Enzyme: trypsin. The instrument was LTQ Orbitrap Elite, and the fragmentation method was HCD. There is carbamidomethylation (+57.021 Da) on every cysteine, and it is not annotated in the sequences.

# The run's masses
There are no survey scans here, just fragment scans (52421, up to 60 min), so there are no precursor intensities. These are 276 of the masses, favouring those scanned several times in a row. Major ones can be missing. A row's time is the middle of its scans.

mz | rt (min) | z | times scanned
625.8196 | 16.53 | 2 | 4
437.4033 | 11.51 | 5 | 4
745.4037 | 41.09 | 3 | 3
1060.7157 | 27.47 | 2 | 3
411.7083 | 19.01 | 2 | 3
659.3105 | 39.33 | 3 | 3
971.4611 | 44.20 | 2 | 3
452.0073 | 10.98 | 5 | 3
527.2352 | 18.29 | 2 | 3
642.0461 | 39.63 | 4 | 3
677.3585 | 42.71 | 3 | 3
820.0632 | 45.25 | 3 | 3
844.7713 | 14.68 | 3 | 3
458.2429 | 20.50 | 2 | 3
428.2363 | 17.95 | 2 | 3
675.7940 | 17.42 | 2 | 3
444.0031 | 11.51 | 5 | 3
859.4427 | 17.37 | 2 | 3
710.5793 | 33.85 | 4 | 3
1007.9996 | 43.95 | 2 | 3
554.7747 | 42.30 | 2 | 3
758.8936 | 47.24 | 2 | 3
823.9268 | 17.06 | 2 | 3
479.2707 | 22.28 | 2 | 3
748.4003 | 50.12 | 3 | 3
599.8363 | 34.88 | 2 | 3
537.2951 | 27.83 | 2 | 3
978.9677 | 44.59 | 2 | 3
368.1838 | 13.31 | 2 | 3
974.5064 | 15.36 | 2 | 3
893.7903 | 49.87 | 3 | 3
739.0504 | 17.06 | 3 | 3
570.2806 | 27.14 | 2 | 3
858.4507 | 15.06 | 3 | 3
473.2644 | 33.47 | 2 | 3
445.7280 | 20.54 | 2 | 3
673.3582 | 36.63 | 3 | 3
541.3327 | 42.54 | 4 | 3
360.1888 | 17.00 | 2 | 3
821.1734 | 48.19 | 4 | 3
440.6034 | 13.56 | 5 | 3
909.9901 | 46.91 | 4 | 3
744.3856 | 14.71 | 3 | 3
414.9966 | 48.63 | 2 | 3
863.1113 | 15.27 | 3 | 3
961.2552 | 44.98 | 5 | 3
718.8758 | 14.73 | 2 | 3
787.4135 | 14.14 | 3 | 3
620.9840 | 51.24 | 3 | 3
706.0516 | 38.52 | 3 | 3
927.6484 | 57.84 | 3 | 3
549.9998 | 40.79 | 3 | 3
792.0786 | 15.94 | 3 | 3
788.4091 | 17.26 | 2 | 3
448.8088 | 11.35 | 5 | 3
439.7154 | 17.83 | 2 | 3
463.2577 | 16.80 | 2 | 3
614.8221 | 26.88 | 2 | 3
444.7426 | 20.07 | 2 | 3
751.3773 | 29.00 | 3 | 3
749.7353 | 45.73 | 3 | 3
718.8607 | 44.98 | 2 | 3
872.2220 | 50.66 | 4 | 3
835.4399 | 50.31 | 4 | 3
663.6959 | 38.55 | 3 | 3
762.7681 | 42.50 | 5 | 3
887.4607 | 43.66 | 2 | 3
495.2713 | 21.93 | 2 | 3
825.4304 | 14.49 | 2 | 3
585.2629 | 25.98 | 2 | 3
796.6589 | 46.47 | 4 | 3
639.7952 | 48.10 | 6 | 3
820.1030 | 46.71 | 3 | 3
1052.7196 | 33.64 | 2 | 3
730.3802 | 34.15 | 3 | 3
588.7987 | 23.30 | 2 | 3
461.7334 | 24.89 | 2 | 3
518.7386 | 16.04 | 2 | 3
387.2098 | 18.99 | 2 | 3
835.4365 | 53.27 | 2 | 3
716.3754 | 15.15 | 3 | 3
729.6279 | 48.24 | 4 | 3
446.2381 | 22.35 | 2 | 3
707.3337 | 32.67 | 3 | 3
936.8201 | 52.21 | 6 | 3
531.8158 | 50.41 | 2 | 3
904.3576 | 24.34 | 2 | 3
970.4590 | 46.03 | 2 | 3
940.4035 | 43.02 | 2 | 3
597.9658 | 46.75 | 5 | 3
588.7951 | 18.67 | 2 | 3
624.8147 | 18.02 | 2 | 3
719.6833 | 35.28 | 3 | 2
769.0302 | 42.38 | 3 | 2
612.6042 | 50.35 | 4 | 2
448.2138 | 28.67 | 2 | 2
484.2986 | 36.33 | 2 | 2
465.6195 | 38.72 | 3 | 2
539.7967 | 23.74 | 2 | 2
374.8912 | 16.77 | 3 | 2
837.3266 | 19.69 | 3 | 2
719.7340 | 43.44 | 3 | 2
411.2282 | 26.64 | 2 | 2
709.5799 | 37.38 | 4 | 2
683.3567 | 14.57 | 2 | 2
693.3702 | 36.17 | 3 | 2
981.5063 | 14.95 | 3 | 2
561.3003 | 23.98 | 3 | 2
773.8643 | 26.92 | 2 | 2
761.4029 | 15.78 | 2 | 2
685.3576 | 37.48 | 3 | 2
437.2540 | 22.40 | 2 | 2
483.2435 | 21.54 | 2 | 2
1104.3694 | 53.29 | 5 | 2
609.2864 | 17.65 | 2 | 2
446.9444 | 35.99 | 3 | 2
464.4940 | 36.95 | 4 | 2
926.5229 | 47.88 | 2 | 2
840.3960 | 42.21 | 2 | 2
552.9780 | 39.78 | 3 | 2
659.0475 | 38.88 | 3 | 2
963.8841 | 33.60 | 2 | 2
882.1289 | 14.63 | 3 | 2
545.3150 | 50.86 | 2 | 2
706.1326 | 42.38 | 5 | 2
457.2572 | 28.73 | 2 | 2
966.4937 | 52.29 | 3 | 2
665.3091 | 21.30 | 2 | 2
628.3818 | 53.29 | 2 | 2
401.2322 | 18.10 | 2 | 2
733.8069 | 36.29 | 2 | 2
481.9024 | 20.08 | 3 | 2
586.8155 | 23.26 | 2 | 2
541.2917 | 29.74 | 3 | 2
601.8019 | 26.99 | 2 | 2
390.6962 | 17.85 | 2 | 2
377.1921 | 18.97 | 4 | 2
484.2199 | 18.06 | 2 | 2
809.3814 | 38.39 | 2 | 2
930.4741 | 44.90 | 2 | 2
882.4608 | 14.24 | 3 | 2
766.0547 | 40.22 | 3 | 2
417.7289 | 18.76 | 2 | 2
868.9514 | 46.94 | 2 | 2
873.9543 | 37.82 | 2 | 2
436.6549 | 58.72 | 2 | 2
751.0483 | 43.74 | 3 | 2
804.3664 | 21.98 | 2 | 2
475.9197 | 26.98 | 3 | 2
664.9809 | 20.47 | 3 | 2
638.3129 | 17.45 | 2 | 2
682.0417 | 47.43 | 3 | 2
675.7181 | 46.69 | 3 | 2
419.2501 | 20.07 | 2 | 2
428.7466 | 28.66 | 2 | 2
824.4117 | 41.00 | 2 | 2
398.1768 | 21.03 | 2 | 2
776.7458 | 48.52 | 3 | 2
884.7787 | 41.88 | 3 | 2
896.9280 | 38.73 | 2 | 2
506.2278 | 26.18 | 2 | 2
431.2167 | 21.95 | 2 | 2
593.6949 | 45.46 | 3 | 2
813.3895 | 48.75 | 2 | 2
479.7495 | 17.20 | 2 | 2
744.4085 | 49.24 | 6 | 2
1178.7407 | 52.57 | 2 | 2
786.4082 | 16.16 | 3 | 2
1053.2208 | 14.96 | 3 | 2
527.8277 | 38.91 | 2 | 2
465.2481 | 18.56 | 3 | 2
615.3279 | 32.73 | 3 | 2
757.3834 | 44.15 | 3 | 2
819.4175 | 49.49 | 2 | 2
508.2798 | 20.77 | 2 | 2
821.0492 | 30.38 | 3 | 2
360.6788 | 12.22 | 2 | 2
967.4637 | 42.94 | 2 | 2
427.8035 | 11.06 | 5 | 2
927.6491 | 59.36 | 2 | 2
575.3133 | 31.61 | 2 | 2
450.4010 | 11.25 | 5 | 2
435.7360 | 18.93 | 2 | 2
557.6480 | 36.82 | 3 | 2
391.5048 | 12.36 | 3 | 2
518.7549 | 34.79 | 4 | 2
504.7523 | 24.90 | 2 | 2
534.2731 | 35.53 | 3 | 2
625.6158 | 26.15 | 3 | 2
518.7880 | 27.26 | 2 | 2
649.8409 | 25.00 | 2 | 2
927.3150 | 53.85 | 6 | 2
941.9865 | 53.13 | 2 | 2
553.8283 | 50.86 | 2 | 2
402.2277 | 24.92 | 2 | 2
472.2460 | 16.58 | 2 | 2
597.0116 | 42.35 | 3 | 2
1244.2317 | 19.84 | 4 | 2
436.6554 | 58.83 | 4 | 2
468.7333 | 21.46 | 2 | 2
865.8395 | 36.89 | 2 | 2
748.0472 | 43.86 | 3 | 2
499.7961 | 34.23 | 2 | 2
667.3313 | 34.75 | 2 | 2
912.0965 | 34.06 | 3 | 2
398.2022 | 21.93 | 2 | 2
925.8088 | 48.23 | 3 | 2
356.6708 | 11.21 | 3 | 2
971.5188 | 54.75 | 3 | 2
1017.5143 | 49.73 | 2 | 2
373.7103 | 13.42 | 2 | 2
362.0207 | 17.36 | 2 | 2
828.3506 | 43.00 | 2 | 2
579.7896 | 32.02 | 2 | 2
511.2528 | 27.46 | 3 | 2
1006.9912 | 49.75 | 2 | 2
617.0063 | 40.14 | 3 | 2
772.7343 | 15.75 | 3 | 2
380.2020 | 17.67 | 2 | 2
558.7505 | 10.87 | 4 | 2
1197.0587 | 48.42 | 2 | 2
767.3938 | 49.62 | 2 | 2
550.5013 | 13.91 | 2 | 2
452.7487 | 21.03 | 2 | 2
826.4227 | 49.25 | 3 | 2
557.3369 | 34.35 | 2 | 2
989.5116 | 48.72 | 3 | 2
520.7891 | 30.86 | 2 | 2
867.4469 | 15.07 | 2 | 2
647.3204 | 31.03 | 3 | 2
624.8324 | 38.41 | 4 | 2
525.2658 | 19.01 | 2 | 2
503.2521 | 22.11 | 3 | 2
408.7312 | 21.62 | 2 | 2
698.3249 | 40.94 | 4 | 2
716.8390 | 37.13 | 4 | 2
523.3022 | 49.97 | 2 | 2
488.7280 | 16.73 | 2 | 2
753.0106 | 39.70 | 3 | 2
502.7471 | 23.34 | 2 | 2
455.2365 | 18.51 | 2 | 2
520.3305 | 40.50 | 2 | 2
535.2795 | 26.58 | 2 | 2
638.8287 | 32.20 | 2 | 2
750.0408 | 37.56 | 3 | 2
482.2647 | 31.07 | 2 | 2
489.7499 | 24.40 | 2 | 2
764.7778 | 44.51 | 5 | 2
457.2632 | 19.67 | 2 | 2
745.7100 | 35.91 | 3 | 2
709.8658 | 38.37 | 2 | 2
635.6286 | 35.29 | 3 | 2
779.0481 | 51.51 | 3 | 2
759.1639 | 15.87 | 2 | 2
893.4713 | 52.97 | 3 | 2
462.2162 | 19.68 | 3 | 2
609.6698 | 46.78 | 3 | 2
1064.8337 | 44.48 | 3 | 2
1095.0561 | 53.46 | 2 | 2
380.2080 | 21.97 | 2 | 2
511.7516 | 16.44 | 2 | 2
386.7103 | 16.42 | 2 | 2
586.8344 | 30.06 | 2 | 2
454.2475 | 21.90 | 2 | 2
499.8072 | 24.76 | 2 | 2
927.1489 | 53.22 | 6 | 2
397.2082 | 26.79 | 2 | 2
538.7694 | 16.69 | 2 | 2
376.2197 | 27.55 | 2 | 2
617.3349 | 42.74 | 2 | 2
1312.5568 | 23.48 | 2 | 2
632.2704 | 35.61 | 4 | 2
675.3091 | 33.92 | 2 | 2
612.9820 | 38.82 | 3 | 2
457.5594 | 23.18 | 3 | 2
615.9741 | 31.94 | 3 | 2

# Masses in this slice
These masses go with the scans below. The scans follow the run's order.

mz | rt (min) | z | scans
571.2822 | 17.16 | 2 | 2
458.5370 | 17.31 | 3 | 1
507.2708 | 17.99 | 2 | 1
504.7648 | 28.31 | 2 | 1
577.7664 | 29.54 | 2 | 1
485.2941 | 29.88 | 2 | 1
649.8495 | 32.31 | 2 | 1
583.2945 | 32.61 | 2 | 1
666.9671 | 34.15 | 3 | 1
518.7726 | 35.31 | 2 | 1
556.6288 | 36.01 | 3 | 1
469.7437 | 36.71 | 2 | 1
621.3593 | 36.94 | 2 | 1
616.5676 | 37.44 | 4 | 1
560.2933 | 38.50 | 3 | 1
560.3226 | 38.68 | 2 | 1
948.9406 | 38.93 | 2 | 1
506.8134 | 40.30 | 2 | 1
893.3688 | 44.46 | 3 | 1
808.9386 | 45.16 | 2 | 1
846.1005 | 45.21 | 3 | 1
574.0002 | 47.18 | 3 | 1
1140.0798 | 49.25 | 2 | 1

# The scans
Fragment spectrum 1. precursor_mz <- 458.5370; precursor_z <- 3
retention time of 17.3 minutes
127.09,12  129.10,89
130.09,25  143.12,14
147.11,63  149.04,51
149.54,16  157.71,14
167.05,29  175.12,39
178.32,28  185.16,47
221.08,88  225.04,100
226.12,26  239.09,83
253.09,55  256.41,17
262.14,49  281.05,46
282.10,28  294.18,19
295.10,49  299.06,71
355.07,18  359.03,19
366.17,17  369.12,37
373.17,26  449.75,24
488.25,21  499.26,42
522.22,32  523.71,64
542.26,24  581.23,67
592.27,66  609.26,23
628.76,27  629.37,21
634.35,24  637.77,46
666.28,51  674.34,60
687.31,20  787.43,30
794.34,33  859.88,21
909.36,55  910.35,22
First choice: VIDHDGAGSMEDK (prob. 99%)
Fragment ions:
129.10,y_1-H2O
581.23,y_11 2+
523.71,y_10 2+
147.11,y_1
909.36,y_9
666.28,y_6
262.14,y_2
185.16,a_2
637.77,y_12 2+
794.34,y_8
522.22,y_4
628.76,y_12-H2O 2+
373.17,y_3-H2O
130.09,y_1-NH3
609.26,y_5
366.17,int. IDH

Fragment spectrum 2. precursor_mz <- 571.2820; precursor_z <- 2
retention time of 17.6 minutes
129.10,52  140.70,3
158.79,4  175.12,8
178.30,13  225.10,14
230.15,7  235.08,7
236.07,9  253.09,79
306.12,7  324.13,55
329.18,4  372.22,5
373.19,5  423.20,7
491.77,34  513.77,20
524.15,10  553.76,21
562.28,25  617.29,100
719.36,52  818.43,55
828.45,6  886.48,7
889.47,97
First choice: DHAVTNESIR (prob. 90%)
Fragment ions:
889.47,y_8
253.09,b_2
818.43,y_7
324.13,b_3
719.36,y_6
562.28,p-H2O 2+
513.77,y_9 2+
225.10,a_2
175.12,y_1
306.12,b_3-H2O
423.20,b_4
235.08,b_2-H2O

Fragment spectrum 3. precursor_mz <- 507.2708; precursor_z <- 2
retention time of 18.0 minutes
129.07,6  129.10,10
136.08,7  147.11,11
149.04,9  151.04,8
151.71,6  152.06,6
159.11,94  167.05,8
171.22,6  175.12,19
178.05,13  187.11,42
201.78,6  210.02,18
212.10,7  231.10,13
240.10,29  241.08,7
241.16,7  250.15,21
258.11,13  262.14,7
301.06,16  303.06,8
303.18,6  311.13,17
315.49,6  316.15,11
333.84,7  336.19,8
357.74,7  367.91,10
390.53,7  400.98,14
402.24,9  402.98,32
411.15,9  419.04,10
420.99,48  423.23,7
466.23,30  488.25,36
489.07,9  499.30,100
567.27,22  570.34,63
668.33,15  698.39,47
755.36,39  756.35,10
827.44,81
First choice: SVEQAPVQR (prob. 99%)
Fragment ions:
499.30,y_4
159.11,a_2
827.44,y_7
570.34,y_5
698.39,y_6
187.11,b_2
240.10,int. EQ-H2O
250.15,y_4 2+
175.12,y_1
258.11,int. EQ
316.15,b_3
402.24,y_3
303.18,y_2

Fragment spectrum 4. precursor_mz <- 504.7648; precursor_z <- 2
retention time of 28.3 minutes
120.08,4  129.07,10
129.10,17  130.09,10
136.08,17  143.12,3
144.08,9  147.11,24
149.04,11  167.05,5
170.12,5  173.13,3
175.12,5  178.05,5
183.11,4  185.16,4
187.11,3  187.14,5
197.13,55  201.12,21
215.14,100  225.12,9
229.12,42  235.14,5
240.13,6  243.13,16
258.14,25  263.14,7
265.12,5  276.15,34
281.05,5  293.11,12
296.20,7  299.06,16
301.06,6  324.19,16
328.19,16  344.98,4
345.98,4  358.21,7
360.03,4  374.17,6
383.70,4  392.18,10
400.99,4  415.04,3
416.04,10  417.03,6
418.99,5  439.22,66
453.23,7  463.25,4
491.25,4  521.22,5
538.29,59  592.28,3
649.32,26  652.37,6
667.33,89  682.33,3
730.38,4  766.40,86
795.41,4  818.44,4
First choice: EIVEVYEK (prob. 99%)
Fragment ions:
215.14,a_2
667.33,y_5
766.40,y_6
439.22,y_3
538.29,y_4
229.12,int. VE
276.15,y_2
649.32,y_5-H2O
258.14,y_2-H2O
147.11,y_1
201.12,int. VE-CO
129.10,y_1-H2O
136.08,Imm-Y
328.19,int. VEV
243.13,b_2
324.19,b_3-H2O
293.11,int. YE
392.18,int. EVY
130.09,y_1-NH3
225.12,b_2-H2O
453.23,b_4-H2O
263.14,int. VY
374.17,int. EVY-H2O
265.12,int. YE-CO
521.22,int. EVYE
235.14,int. VY-CO
383.70,y_6 2+
491.25,int. VEVY

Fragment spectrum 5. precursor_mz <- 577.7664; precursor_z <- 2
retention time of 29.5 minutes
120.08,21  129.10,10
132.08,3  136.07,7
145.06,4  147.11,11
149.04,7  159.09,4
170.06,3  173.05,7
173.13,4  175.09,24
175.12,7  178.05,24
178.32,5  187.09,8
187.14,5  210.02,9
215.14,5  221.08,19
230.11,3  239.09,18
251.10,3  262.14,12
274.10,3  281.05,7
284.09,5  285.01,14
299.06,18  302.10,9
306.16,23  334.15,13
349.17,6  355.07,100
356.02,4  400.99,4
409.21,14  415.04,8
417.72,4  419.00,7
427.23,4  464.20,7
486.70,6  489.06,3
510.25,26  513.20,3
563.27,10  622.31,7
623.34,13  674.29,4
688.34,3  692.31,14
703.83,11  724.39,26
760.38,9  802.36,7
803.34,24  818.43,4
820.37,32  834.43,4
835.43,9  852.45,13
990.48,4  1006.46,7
First choice: FWQEVDSDK with an M+1 precursor (prob. 90%)
Fragment ions:
820.37,y_7
803.34,y_7-NH3
306.16,a_2
120.08,Imm-F
692.31,y_6
334.15,b_2
262.14,y_2
147.11,y_1
129.10,y_1-H2O
563.27,y_5
802.36,y_7-H2O
464.20,y_4
349.17,y_3
159.09,Imm-W
674.29,y_6-H2O

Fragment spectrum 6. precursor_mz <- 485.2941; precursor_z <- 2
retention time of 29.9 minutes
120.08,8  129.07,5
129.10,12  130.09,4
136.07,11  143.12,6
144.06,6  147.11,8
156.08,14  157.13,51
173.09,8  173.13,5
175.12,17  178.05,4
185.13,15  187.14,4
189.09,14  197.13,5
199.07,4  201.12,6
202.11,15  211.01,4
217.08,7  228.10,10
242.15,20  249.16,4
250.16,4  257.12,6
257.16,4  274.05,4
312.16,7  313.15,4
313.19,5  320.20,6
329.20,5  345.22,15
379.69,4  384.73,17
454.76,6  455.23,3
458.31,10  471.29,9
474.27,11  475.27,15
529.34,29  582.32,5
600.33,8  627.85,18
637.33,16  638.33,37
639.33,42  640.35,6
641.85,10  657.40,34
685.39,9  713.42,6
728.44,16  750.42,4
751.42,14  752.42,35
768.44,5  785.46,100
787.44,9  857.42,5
First choice: ALGAQAIAVR (prob. 99%)
Fragment ions:
785.46,y_8
157.13,a_2
657.40,y_6
529.34,y_5
242.15,b_3
175.12,y_1
728.44,y_7
345.22,y_3
185.13,b_2
458.31,y_4
257.12,int. GAQ
329.20,y_6 2+
129.07,int. GA
768.44,y_8-NH3
313.19,b_4
257.16,y_2-NH3

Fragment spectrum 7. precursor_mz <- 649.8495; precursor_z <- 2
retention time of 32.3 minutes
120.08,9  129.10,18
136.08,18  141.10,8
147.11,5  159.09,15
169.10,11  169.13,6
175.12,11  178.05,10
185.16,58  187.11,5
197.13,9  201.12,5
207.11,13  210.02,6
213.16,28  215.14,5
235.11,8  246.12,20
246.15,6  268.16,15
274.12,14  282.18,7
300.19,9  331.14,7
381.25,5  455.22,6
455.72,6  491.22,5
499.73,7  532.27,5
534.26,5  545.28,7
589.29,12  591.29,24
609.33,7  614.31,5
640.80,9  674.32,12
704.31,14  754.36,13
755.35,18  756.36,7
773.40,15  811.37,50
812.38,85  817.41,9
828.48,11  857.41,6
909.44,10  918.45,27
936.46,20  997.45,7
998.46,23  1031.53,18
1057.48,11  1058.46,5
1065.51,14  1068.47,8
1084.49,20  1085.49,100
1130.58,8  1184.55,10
First choice: APVITIDGPSGSGK (prob. 90%)
Fragment ions:
918.45,y_10
129.10,y_1-H2O
1031.53,y_11
268.16,b_3
704.31,y_8
589.29,y_7
169.10,b_2
817.41,y_9
141.10,a_2
1130.58,y_12
532.27,y_6
147.11,y_1
381.25,b_4
187.11,y_2-NH3

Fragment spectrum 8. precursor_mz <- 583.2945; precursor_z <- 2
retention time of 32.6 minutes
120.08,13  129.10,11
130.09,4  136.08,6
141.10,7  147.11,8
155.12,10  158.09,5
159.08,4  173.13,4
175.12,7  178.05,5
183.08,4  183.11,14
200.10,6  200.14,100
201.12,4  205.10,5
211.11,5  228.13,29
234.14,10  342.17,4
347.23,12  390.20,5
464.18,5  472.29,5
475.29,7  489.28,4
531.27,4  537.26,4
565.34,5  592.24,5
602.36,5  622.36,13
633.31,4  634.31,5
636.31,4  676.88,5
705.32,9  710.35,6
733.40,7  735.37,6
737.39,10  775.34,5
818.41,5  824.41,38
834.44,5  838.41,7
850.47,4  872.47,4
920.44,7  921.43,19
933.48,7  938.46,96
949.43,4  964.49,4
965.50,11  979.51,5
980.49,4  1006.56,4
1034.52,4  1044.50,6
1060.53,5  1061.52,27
First choice: NLNSDFQLSK (prob. 99%)
Fragment ions:
200.14,a_2
938.46,y_8
824.41,y_7
228.13,b_2
921.43,y_8-NH3
183.11,int. LS-H2O
622.36,y_5
120.08,Imm-F
347.23,y_3
129.10,y_1-H2O
234.14,y_2
737.39,y_6
147.11,y_1
920.44,y_8-H2O
475.29,y_4
211.11,b_2-NH3
201.12,int. LS
1034.52,y_9-NH3
342.17,b_3
173.13,int. LS-CO
130.09,y_1-NH3

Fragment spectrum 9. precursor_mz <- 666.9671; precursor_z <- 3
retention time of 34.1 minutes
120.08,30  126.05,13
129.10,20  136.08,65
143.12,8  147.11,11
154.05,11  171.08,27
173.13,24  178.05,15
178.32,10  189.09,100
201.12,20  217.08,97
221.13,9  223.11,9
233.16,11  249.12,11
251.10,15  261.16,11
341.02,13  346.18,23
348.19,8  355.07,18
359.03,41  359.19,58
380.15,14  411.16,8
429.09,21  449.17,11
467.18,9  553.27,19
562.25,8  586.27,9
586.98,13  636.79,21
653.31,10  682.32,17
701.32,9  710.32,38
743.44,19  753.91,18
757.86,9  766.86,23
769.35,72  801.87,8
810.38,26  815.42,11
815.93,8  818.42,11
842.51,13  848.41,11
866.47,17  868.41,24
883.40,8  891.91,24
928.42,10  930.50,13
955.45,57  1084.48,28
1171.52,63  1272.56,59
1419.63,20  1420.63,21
First choice: SEYSLFTSESVSEGHPDK (prob. 99%)
Fragment ions:
189.09,a_2
217.08,b_2
769.35,y_7
136.08,Imm-Y
1171.52,y_11
1272.56,y_12
359.19,y_3
955.45,y_9
710.32,y_13 2+
120.08,Imm-F
1084.48,y_10
810.38,y_15 2+
891.91,y_16 2+
173.13,int. SL-CO
868.41,y_8
766.86,y_14 2+
636.79,y_12 2+
1420.63,y_13 isotope
1419.63,y_13
201.12,int. SL
129.10,y_1-H2O
553.27,y_5
682.32,y_6
251.10,int. YS
380.15,b_3
449.17,b_4-H2O
249.12,int. FT
233.16,int. LF-CO
261.16,int. LF
147.11,y_1
586.27,y_11 2+
701.32,y_13-H2O 2+
221.13,int. FT-CO
467.18,b_4
757.86,y_14-H2O 2+
223.11,int. YS-CO
348.19,int. SLF
883.40,y_16-NH3 2+
801.87,y_15-NH3 2+
411.16,int. SEGH
562.25,b_5-H2O

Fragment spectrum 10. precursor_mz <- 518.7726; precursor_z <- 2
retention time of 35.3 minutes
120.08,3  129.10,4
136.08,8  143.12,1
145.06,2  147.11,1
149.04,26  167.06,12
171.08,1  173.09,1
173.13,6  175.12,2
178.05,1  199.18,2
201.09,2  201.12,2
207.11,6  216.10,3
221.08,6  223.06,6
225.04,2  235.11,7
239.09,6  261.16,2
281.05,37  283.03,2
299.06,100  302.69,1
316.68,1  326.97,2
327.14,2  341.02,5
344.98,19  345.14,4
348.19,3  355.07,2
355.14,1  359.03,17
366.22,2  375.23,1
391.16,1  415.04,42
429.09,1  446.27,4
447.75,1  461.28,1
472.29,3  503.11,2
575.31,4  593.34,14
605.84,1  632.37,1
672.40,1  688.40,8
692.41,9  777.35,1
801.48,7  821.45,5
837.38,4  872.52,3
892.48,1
First choice: SGAEVFASLR (prob. 90%)
Fragment ions:
593.34,y_5
692.41,y_6
821.45,y_7
345.14,b_4
446.27,y_4
216.10,b_3
120.08,Imm-F
175.12,y_1
145.06,b_2
375.23,y_3

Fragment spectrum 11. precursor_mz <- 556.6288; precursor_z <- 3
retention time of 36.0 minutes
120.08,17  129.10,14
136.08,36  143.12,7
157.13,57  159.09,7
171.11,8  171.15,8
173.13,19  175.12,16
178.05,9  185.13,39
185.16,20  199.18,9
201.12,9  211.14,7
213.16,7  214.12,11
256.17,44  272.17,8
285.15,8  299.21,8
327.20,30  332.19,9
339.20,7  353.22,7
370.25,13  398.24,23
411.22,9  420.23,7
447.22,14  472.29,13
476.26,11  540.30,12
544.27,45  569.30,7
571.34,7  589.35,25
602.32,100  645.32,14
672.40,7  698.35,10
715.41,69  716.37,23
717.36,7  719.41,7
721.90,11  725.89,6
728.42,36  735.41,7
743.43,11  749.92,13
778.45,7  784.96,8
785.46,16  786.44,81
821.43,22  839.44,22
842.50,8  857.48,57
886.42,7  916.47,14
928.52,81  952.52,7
First choice: HPLQLYSLATPN[Deamidated]GQK (prob. 98%)
Fragment ions:
602.32,b_11-H2O 2+
544.27,y_5
136.08,Imm-Y
589.35,b_5
716.37,y_7
821.43,b_7-H2O
839.44,b_7
916.47,y_9
129.10,y_1-H2O
447.22,y_4
645.32,y_6
476.26,b_4
698.35,y_7-H2O
411.22,b_7-H2O 2+
332.19,y_3
571.34,b_5-H2O
952.52,b_8
339.20,int. PLQ
420.23,b_7 2+

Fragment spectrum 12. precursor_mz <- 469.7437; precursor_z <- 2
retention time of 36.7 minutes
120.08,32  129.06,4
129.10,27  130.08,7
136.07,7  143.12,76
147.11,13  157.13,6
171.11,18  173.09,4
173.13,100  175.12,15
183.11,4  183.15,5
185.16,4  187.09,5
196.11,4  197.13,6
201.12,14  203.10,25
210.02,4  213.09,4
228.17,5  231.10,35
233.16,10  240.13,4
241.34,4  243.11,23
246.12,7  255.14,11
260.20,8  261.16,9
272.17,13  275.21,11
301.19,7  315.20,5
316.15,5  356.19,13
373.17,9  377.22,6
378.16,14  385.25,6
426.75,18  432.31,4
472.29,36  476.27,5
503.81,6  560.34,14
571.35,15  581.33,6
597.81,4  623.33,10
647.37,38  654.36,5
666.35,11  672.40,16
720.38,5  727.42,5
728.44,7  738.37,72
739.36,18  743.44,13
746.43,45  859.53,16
First choice: SLDFDTLK (prob. 95%)
Fragment ions:
173.13,a_2
738.37,y_6
120.08,Imm-F
129.10,y_1-H2O
201.12,b_2
147.11,y_1
623.33,y_5
260.20,y_2
130.08,y_1-NH3
476.27,y_4
316.15,b_3
183.11,b_2-H2O

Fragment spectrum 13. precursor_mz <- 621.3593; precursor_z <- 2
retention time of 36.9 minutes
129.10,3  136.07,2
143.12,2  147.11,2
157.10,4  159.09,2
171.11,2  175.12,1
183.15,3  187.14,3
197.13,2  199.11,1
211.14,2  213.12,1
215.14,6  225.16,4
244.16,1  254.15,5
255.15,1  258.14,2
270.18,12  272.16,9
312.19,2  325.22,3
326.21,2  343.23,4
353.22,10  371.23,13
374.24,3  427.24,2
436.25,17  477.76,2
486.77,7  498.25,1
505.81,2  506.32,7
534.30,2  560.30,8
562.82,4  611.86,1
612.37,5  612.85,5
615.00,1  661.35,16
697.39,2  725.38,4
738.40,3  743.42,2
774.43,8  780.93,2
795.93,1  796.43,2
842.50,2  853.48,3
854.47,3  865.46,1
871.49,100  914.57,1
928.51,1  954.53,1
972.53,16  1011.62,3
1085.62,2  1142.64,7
First choice: VGLTPLTGENLK (prob. 99%)
Fragment ions:
871.49,y_8
436.25,y_8 2+
972.53,y_9
661.35,y_6
371.23,b_4
270.18,b_3
353.22,b_4-H2O
272.16,int. GLT
560.30,y_5
774.43,y_7
1142.64,y_11
486.77,y_9 2+
215.14,int. LT
254.15,int. GLT-H2O
157.10,b_2
343.23,a_4
562.82,y_11-H2O 2+
853.48,y_8-H2O
854.47,y_8-NH3
183.15,int. PL-CO
187.14,int. LT-CO
374.24,y_3
129.10,a_2
427.24,y_8-H2O 2+
534.30,y_10-H2O 2+
477.76,y_9-H2O 2+
171.11,int. GL
197.13,int. LT-H2O
1085.62,y_10
312.19,int. LTP
211.14,int. PL
147.11,y_1
143.12,int. GL-CO
954.53,y_9-H2O
199.11,int. TP
498.25,int. PLTGE

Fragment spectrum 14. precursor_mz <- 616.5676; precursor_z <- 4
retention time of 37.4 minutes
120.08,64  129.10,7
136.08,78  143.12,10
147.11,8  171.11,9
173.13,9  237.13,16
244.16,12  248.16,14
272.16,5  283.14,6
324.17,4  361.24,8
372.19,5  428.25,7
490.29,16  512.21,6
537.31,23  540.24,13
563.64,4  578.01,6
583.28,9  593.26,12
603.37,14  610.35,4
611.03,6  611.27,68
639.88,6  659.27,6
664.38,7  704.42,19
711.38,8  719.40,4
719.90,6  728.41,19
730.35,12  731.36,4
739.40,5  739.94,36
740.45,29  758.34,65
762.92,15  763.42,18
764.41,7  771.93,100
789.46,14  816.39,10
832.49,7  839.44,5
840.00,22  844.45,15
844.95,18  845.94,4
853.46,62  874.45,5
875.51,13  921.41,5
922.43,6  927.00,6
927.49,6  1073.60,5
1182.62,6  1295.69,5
First choice: VHSTDAFYSQRPLEQTIELTK (prob. 99%)
Fragment ions:
771.93,y_13 2+
136.08,Imm-Y
611.27,b_6
758.34,b_7
120.08,Imm-F
853.46,y_14 2+
704.42,y_6
728.41,y_12 2+
763.42,y_13-NH3 2+
844.95,y_14-NH3 2+
490.29,y_4
237.13,b_2
762.92,y_13-H2O 2+
844.45,y_14-H2O 2+
603.37,y_5
248.16,y_2
540.24,b_5
730.35,a_7
593.26,b_6-H2O
816.39,b_14 2+
583.28,a_6
147.11,y_1
361.24,y_3
129.10,y_1-H2O
664.38,y_11 2+
832.49,y_7
719.90,y_12-NH3 2+
922.43,b_16-NH3 2+
927.00,y_15 2+
921.41,b_8
324.17,b_3
719.40,y_12-H2O 2+

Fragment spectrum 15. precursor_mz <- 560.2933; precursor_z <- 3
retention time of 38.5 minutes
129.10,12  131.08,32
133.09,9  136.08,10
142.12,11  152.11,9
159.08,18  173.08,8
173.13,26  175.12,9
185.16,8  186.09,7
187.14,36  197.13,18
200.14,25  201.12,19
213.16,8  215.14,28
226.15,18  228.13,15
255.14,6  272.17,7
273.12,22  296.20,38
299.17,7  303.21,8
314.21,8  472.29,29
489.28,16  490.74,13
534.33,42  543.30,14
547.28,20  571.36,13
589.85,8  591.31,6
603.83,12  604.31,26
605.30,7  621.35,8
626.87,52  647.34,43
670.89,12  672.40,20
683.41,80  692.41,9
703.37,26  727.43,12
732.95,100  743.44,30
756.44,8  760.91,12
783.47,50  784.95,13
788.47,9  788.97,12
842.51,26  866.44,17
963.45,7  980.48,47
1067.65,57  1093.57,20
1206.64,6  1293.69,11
First choice: SANISLINYVDGEKR (prob. 99%)
Fragment ions:
980.48,y_8
647.34,y_11 2+
296.20,int. ISL-H2O
131.08,a_2
604.31,y_5
703.37,y_6
273.12,b_3
547.28,y_9 2+
1093.57,y_9
159.08,b_2
866.44,y_7
489.28,y_4
490.74,y_8 2+
603.83,y_10 2+
760.91,y_13 2+
1293.69,y_11
136.08,Imm-Y
175.12,y_1
314.21,int. ISL
303.21,y_2
963.45,y_8-NH3
299.17,int. ANI
1206.64,y_10

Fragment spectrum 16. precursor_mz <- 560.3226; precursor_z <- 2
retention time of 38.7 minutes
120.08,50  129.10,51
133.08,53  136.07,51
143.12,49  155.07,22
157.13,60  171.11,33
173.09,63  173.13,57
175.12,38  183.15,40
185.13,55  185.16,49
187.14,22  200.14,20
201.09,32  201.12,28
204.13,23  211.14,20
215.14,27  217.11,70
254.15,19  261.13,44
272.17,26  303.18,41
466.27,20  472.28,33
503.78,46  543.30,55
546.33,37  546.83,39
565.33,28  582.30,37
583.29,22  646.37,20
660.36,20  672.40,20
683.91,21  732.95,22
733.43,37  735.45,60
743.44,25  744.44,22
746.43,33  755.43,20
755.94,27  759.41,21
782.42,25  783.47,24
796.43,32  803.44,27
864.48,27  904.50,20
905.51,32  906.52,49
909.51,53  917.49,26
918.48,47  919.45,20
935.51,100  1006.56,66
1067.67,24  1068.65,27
First choice: IAAEGLVFATK (prob. 90%)
Fragment ions:
935.51,y_9
1006.56,y_10
157.13,a_2
735.45,y_7
185.13,b_2
129.10,y_1-H2O
120.08,Imm-F
918.48,y_9-NH3
503.78,y_10 2+
565.33,y_5
864.48,y_8
466.27,y_4

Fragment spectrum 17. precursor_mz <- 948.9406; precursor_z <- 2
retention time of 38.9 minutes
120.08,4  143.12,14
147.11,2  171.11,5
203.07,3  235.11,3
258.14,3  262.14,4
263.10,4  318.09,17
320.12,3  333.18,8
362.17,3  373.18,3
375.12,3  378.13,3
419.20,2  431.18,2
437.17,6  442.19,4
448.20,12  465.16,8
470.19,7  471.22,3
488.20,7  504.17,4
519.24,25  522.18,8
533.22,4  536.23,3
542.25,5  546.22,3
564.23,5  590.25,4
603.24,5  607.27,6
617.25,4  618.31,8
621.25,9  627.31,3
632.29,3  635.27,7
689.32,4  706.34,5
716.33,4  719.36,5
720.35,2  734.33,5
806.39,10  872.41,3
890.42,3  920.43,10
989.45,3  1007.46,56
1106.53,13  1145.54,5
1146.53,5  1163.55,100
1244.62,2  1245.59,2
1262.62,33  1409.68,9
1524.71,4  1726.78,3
First choice: GISDDFVGVSNSTVADADK (prob. 99%)
Fragment ions:
1163.55,y_12
1007.46,y_10
1262.62,y_13
519.24,y_5
318.09,int. SDD
143.12,a_2
1106.53,y_11
448.20,y_4
920.43,y_9
806.39,y_8
1409.68,y_14
465.16,int. SDDF
618.31,y_6
333.18,y_3
470.19,b_5-H2O
488.20,b_5
635.27,b_6
607.27,a_6
1146.53,y_12-NH3
171.11,b_2
719.36,y_7
734.33,b_7
706.34,a_7
1145.54,y_12-H2O
1524.71,y_15
262.14,y_2
263.10,int. DF
617.25,b_6-H2O
120.08,Imm-F
716.33,b_7-H2O
203.07,int. SD
378.13,int. DDF
362.17,int. DFV
235.11,int. DF-CO
1726.78,y_17
373.18,b_4
258.14,b_3
890.42,b_9
989.45,y_10-H2O
872.41,b_9-H2O
147.11,y_1
431.18,y_4-NH3
1245.59,y_13-NH3
1244.62,y_13-H2O

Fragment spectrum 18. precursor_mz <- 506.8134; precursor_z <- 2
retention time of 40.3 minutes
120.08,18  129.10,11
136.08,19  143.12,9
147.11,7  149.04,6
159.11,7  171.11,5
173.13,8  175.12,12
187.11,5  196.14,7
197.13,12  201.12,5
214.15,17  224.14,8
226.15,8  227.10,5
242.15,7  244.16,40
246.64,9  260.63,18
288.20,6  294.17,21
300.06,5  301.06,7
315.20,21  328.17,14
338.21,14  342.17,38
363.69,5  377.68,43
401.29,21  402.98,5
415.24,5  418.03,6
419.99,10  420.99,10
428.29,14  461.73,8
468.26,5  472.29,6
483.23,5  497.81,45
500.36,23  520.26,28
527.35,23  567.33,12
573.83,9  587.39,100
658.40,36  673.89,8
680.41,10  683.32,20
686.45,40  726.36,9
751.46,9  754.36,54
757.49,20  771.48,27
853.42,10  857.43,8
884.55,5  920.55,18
First choice: QLIMVIAPK (prob. 99%)
Fragment ions:
497.81,p-H2O 2+
244.16,y_2
658.40,y_6
771.48,y_7
527.35,y_5
315.20,y_3
214.15,a_2
428.29,y_4
338.21,b_3-NH3
567.33,b_5-H2O
129.10,y_1-H2O
680.41,b_6-H2O
751.46,b_7-H2O
224.14,b_2-H2O
226.15,y_2-H2O
147.11,y_1
242.15,b_2
468.26,b_4-H2O
415.24,int. MVIA
884.55,y_8

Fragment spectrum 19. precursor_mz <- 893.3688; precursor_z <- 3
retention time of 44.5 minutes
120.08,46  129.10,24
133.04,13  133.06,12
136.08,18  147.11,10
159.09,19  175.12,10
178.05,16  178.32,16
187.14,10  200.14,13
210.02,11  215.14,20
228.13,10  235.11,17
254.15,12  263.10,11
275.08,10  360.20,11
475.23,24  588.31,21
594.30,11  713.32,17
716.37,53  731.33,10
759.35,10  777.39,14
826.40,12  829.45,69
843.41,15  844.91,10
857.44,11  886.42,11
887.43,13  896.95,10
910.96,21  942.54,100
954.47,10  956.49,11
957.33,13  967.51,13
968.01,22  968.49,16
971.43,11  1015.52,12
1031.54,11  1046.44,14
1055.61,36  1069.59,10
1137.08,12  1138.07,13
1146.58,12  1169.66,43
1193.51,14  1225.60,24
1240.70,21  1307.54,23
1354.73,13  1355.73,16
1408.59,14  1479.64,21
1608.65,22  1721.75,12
First choice: FDCGGAEGYIEATNFCYEHFYK (prob. 99%)
Fragment ions:
120.08,Imm-F
129.10,y_1-H2O
1307.54,y_9
1608.65,y_12
1479.64,y_11
136.08,Imm-Y
235.11,a_2
1408.59,y_10
1046.44,y_7
1193.51,y_8
957.33,b_9
133.04,Imm-C(cam)
1721.75,y_13
594.30,y_4
263.10,b_2
886.42,y_6
971.43,y_15 2+
147.11,y_1
275.08,int. CGG

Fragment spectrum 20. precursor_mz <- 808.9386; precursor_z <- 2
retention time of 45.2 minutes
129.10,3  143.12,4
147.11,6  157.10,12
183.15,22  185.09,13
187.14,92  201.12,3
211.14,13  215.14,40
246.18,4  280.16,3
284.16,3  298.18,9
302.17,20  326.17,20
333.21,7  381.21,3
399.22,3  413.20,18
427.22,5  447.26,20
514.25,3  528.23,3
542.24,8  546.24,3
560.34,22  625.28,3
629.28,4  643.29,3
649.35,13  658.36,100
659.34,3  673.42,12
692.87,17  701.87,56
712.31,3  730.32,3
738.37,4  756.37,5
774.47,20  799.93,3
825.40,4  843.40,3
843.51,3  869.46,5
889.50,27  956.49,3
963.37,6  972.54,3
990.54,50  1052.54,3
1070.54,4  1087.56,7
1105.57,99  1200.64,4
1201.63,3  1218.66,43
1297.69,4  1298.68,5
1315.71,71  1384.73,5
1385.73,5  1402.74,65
First choice: TISPLDTDTIINSVK (prob. 99%)
Fragment ions:
658.36,y_12 2+
1105.57,y_10
187.14,a_2
1315.71,y_12
1402.74,y_13
701.87,y_13 2+
990.54,y_9
1218.66,y_11
215.14,b_2
889.50,y_8
560.34,y_5
183.15,int. PL-CO
326.17,int. PLD
774.47,y_7
302.17,b_3
447.26,y_4
413.20,int. SPLD
692.87,y_13-H2O 2+
185.09,int. SP
649.35,y_12-H2O 2+
211.14,int. PL
157.10,int. SP-CO
673.42,y_6
298.18,int. ISP
542.24,int. PLDTD
1087.56,y_10-H2O
333.21,y_3
147.11,y_1
1385.73,y_13-H2O isotope
1384.73,y_13-H2O
427.22,int. PLDT
1298.68,y_12-NH3
825.40,b_8-H2O
1297.69,y_12-H2O
1200.64,y_11-H2O
246.18,y_2
799.93,p-H2O 2+
280.16,int. ISP-H2O
201.12,int. IS
643.29,int. PLDTDT
1201.63,y_11-NH3
399.22,b_4
381.21,b_4-H2O
129.10,y_1-H2O
972.54,y_9-H2O
284.16,b_3-H2O

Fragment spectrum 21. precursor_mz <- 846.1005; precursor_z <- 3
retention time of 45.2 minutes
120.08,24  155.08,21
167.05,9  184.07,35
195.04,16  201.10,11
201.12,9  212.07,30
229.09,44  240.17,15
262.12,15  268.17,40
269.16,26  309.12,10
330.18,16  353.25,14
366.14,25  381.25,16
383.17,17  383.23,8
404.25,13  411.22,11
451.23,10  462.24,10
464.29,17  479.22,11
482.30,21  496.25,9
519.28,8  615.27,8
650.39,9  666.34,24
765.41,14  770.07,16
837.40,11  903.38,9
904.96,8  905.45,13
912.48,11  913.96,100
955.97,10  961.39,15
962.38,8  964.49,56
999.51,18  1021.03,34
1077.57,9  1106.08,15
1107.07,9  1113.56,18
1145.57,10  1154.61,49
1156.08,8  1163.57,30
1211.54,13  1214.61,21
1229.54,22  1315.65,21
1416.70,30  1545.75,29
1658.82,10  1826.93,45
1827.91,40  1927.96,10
First choice: NNPGIITPALETTTNSFVFDKEK (prob. 99%)
Fragment ions:
913.96,y_16 2+
964.49,y_17 2+
1154.61,y_21 2+
1826.93,y_16
229.09,b_2
268.17,int. PGI
1021.03,y_18 2+
1416.70,y_12
212.07,b_2-NH3
1545.75,y_13
366.14,b_4-NH3
120.08,Imm-F
666.34,y_5
1214.61,y_10
155.08,int. PG
1315.65,y_11
482.30,int. PGIIT
999.51,y_8
1113.56,y_9
383.17,b_4
381.25,int. PGII
770.07,y_21 3+
1106.08,y_20 2+
765.41,y_6
404.25,y_3
905.45,y_16-NH3 2+
201.10,a_2
479.22,b_5-NH3
411.22,int. PALE
912.48,y_7
1927.96,y_17
955.97,y_17-NH3 2+
309.12,b_3-NH3
1658.82,y_14
1077.57,y_19 2+
496.25,b_5
904.96,y_16-H2O 2+
383.23,int. ITPA
519.28,y_4

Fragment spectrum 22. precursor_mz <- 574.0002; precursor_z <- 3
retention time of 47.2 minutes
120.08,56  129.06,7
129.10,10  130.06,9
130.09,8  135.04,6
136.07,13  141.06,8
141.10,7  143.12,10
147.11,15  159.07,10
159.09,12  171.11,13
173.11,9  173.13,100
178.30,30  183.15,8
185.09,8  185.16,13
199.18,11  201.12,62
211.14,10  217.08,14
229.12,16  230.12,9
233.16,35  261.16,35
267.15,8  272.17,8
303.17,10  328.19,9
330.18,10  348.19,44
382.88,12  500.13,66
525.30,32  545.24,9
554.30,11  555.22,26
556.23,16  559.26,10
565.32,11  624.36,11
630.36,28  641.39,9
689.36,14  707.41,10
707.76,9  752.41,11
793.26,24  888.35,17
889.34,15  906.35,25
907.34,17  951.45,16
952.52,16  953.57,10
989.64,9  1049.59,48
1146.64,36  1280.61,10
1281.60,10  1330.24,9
First choice: SIFILPPSLQALHQR (prob. 99%)
Fragment ions:
173.13,a_2
201.12,b_2
120.08,Imm-F
1049.59,y_9
348.19,b_3
1146.64,y_10
525.30,y_9 2+
630.36,y_11 2+
952.52,y_8
624.36,y_5
752.41,y_6
303.17,y_2
330.18,b_3-H2O

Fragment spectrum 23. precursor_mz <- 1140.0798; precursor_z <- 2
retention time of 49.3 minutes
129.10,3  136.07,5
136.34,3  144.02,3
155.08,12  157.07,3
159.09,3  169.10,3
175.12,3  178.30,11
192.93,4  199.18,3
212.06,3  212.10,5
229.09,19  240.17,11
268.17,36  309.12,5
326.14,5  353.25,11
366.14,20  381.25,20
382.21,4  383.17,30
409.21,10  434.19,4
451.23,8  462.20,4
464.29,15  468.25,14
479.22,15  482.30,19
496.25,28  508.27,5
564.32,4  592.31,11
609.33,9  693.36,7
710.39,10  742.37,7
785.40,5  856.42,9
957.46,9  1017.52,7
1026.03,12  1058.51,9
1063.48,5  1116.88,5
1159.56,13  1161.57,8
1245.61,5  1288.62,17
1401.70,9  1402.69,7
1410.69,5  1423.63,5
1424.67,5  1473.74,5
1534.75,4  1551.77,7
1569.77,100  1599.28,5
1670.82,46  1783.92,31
Compared with scan 21, this peptide measures about 257.13 Da lighter. The peaks in common include that scan's b_2, b_4 and b_5. Moved by the same mass: that scan's y_5 to 409.21 (y_3 here), y_6 to 508.27 (y_4 here), y_8 to 742.37 (y_6 here), y_9 to 856.42 (y_7 here), y_10 to 957.46 (y_8 here).
First choice: NNPGIITPALETTTNSFVFDK (prob. 99%)
Fragment ions:
1569.77,y_14
1670.82,y_15
268.17,int. PGI
1783.92,y_16
383.17,b_4
496.25,b_5
366.14,b_4-NH3
381.25,int. PGII
229.09,b_2
482.30,int. PGIIT
479.22,b_5-NH3
468.25,a_5
1159.56,y_10
1026.03,y_19 2+
155.08,int. PG
592.31,b_6-NH3
710.39,b_7
409.21,y_3
609.33,b_6
1058.51,y_9
856.42,y_7
957.46,y_8
1401.70,y_12
1017.52,y_19-NH3 2+
742.37,y_6
693.36,b_7-NH3
1551.77,y_14-H2O
785.40,y_14 2+
212.10,int. NP
326.14,b_3
309.12,b_3-NH3
508.27,y_4
382.21,int. NPGI
169.10,int. PA
212.06,b_2-NH3
129.10,y_1-H2O

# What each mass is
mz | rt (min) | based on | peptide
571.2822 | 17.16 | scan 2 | DHAVTNESIR
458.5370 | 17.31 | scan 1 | VIDHDGAGSMEDK
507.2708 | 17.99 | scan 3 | SVEQAPVQR
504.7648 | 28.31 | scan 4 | EIVEVYEK
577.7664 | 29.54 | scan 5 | FWQEVDSDK with an M+1 precursor
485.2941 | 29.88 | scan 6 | ALGAQAIAVR
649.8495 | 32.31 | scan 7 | APVITIDGPSGSGK
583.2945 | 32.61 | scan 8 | NLNSDFQLSK
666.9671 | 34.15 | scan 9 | SEYSLFTSESVSEGHPDK
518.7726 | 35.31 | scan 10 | SGAEVFASLR
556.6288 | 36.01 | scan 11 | HPLQLYSLATPN[Deamidated]GQK
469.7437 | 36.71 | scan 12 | SLDFDTLK
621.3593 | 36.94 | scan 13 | VGLTPLTGENLK
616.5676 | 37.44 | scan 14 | VHSTDAFYSQRPLEQTIELTK
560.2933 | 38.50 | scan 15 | SANISLINYVDGEKR
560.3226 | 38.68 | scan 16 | IAAEGLVFATK
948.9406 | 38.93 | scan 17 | GISDDFVGVSNSTVADADK
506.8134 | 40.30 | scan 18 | QLIMVIAPK
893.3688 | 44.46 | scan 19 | FDCGGAEGYIEATNFCYEHFYK
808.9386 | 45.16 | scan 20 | TISPLDTDTIINSVK
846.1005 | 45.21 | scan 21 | NNPGIITPALETTTNSFVFDKEK
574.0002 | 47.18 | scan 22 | SIFILPPSLQALHQR
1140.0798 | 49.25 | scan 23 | NNPGIITPALETTTNSFVFDK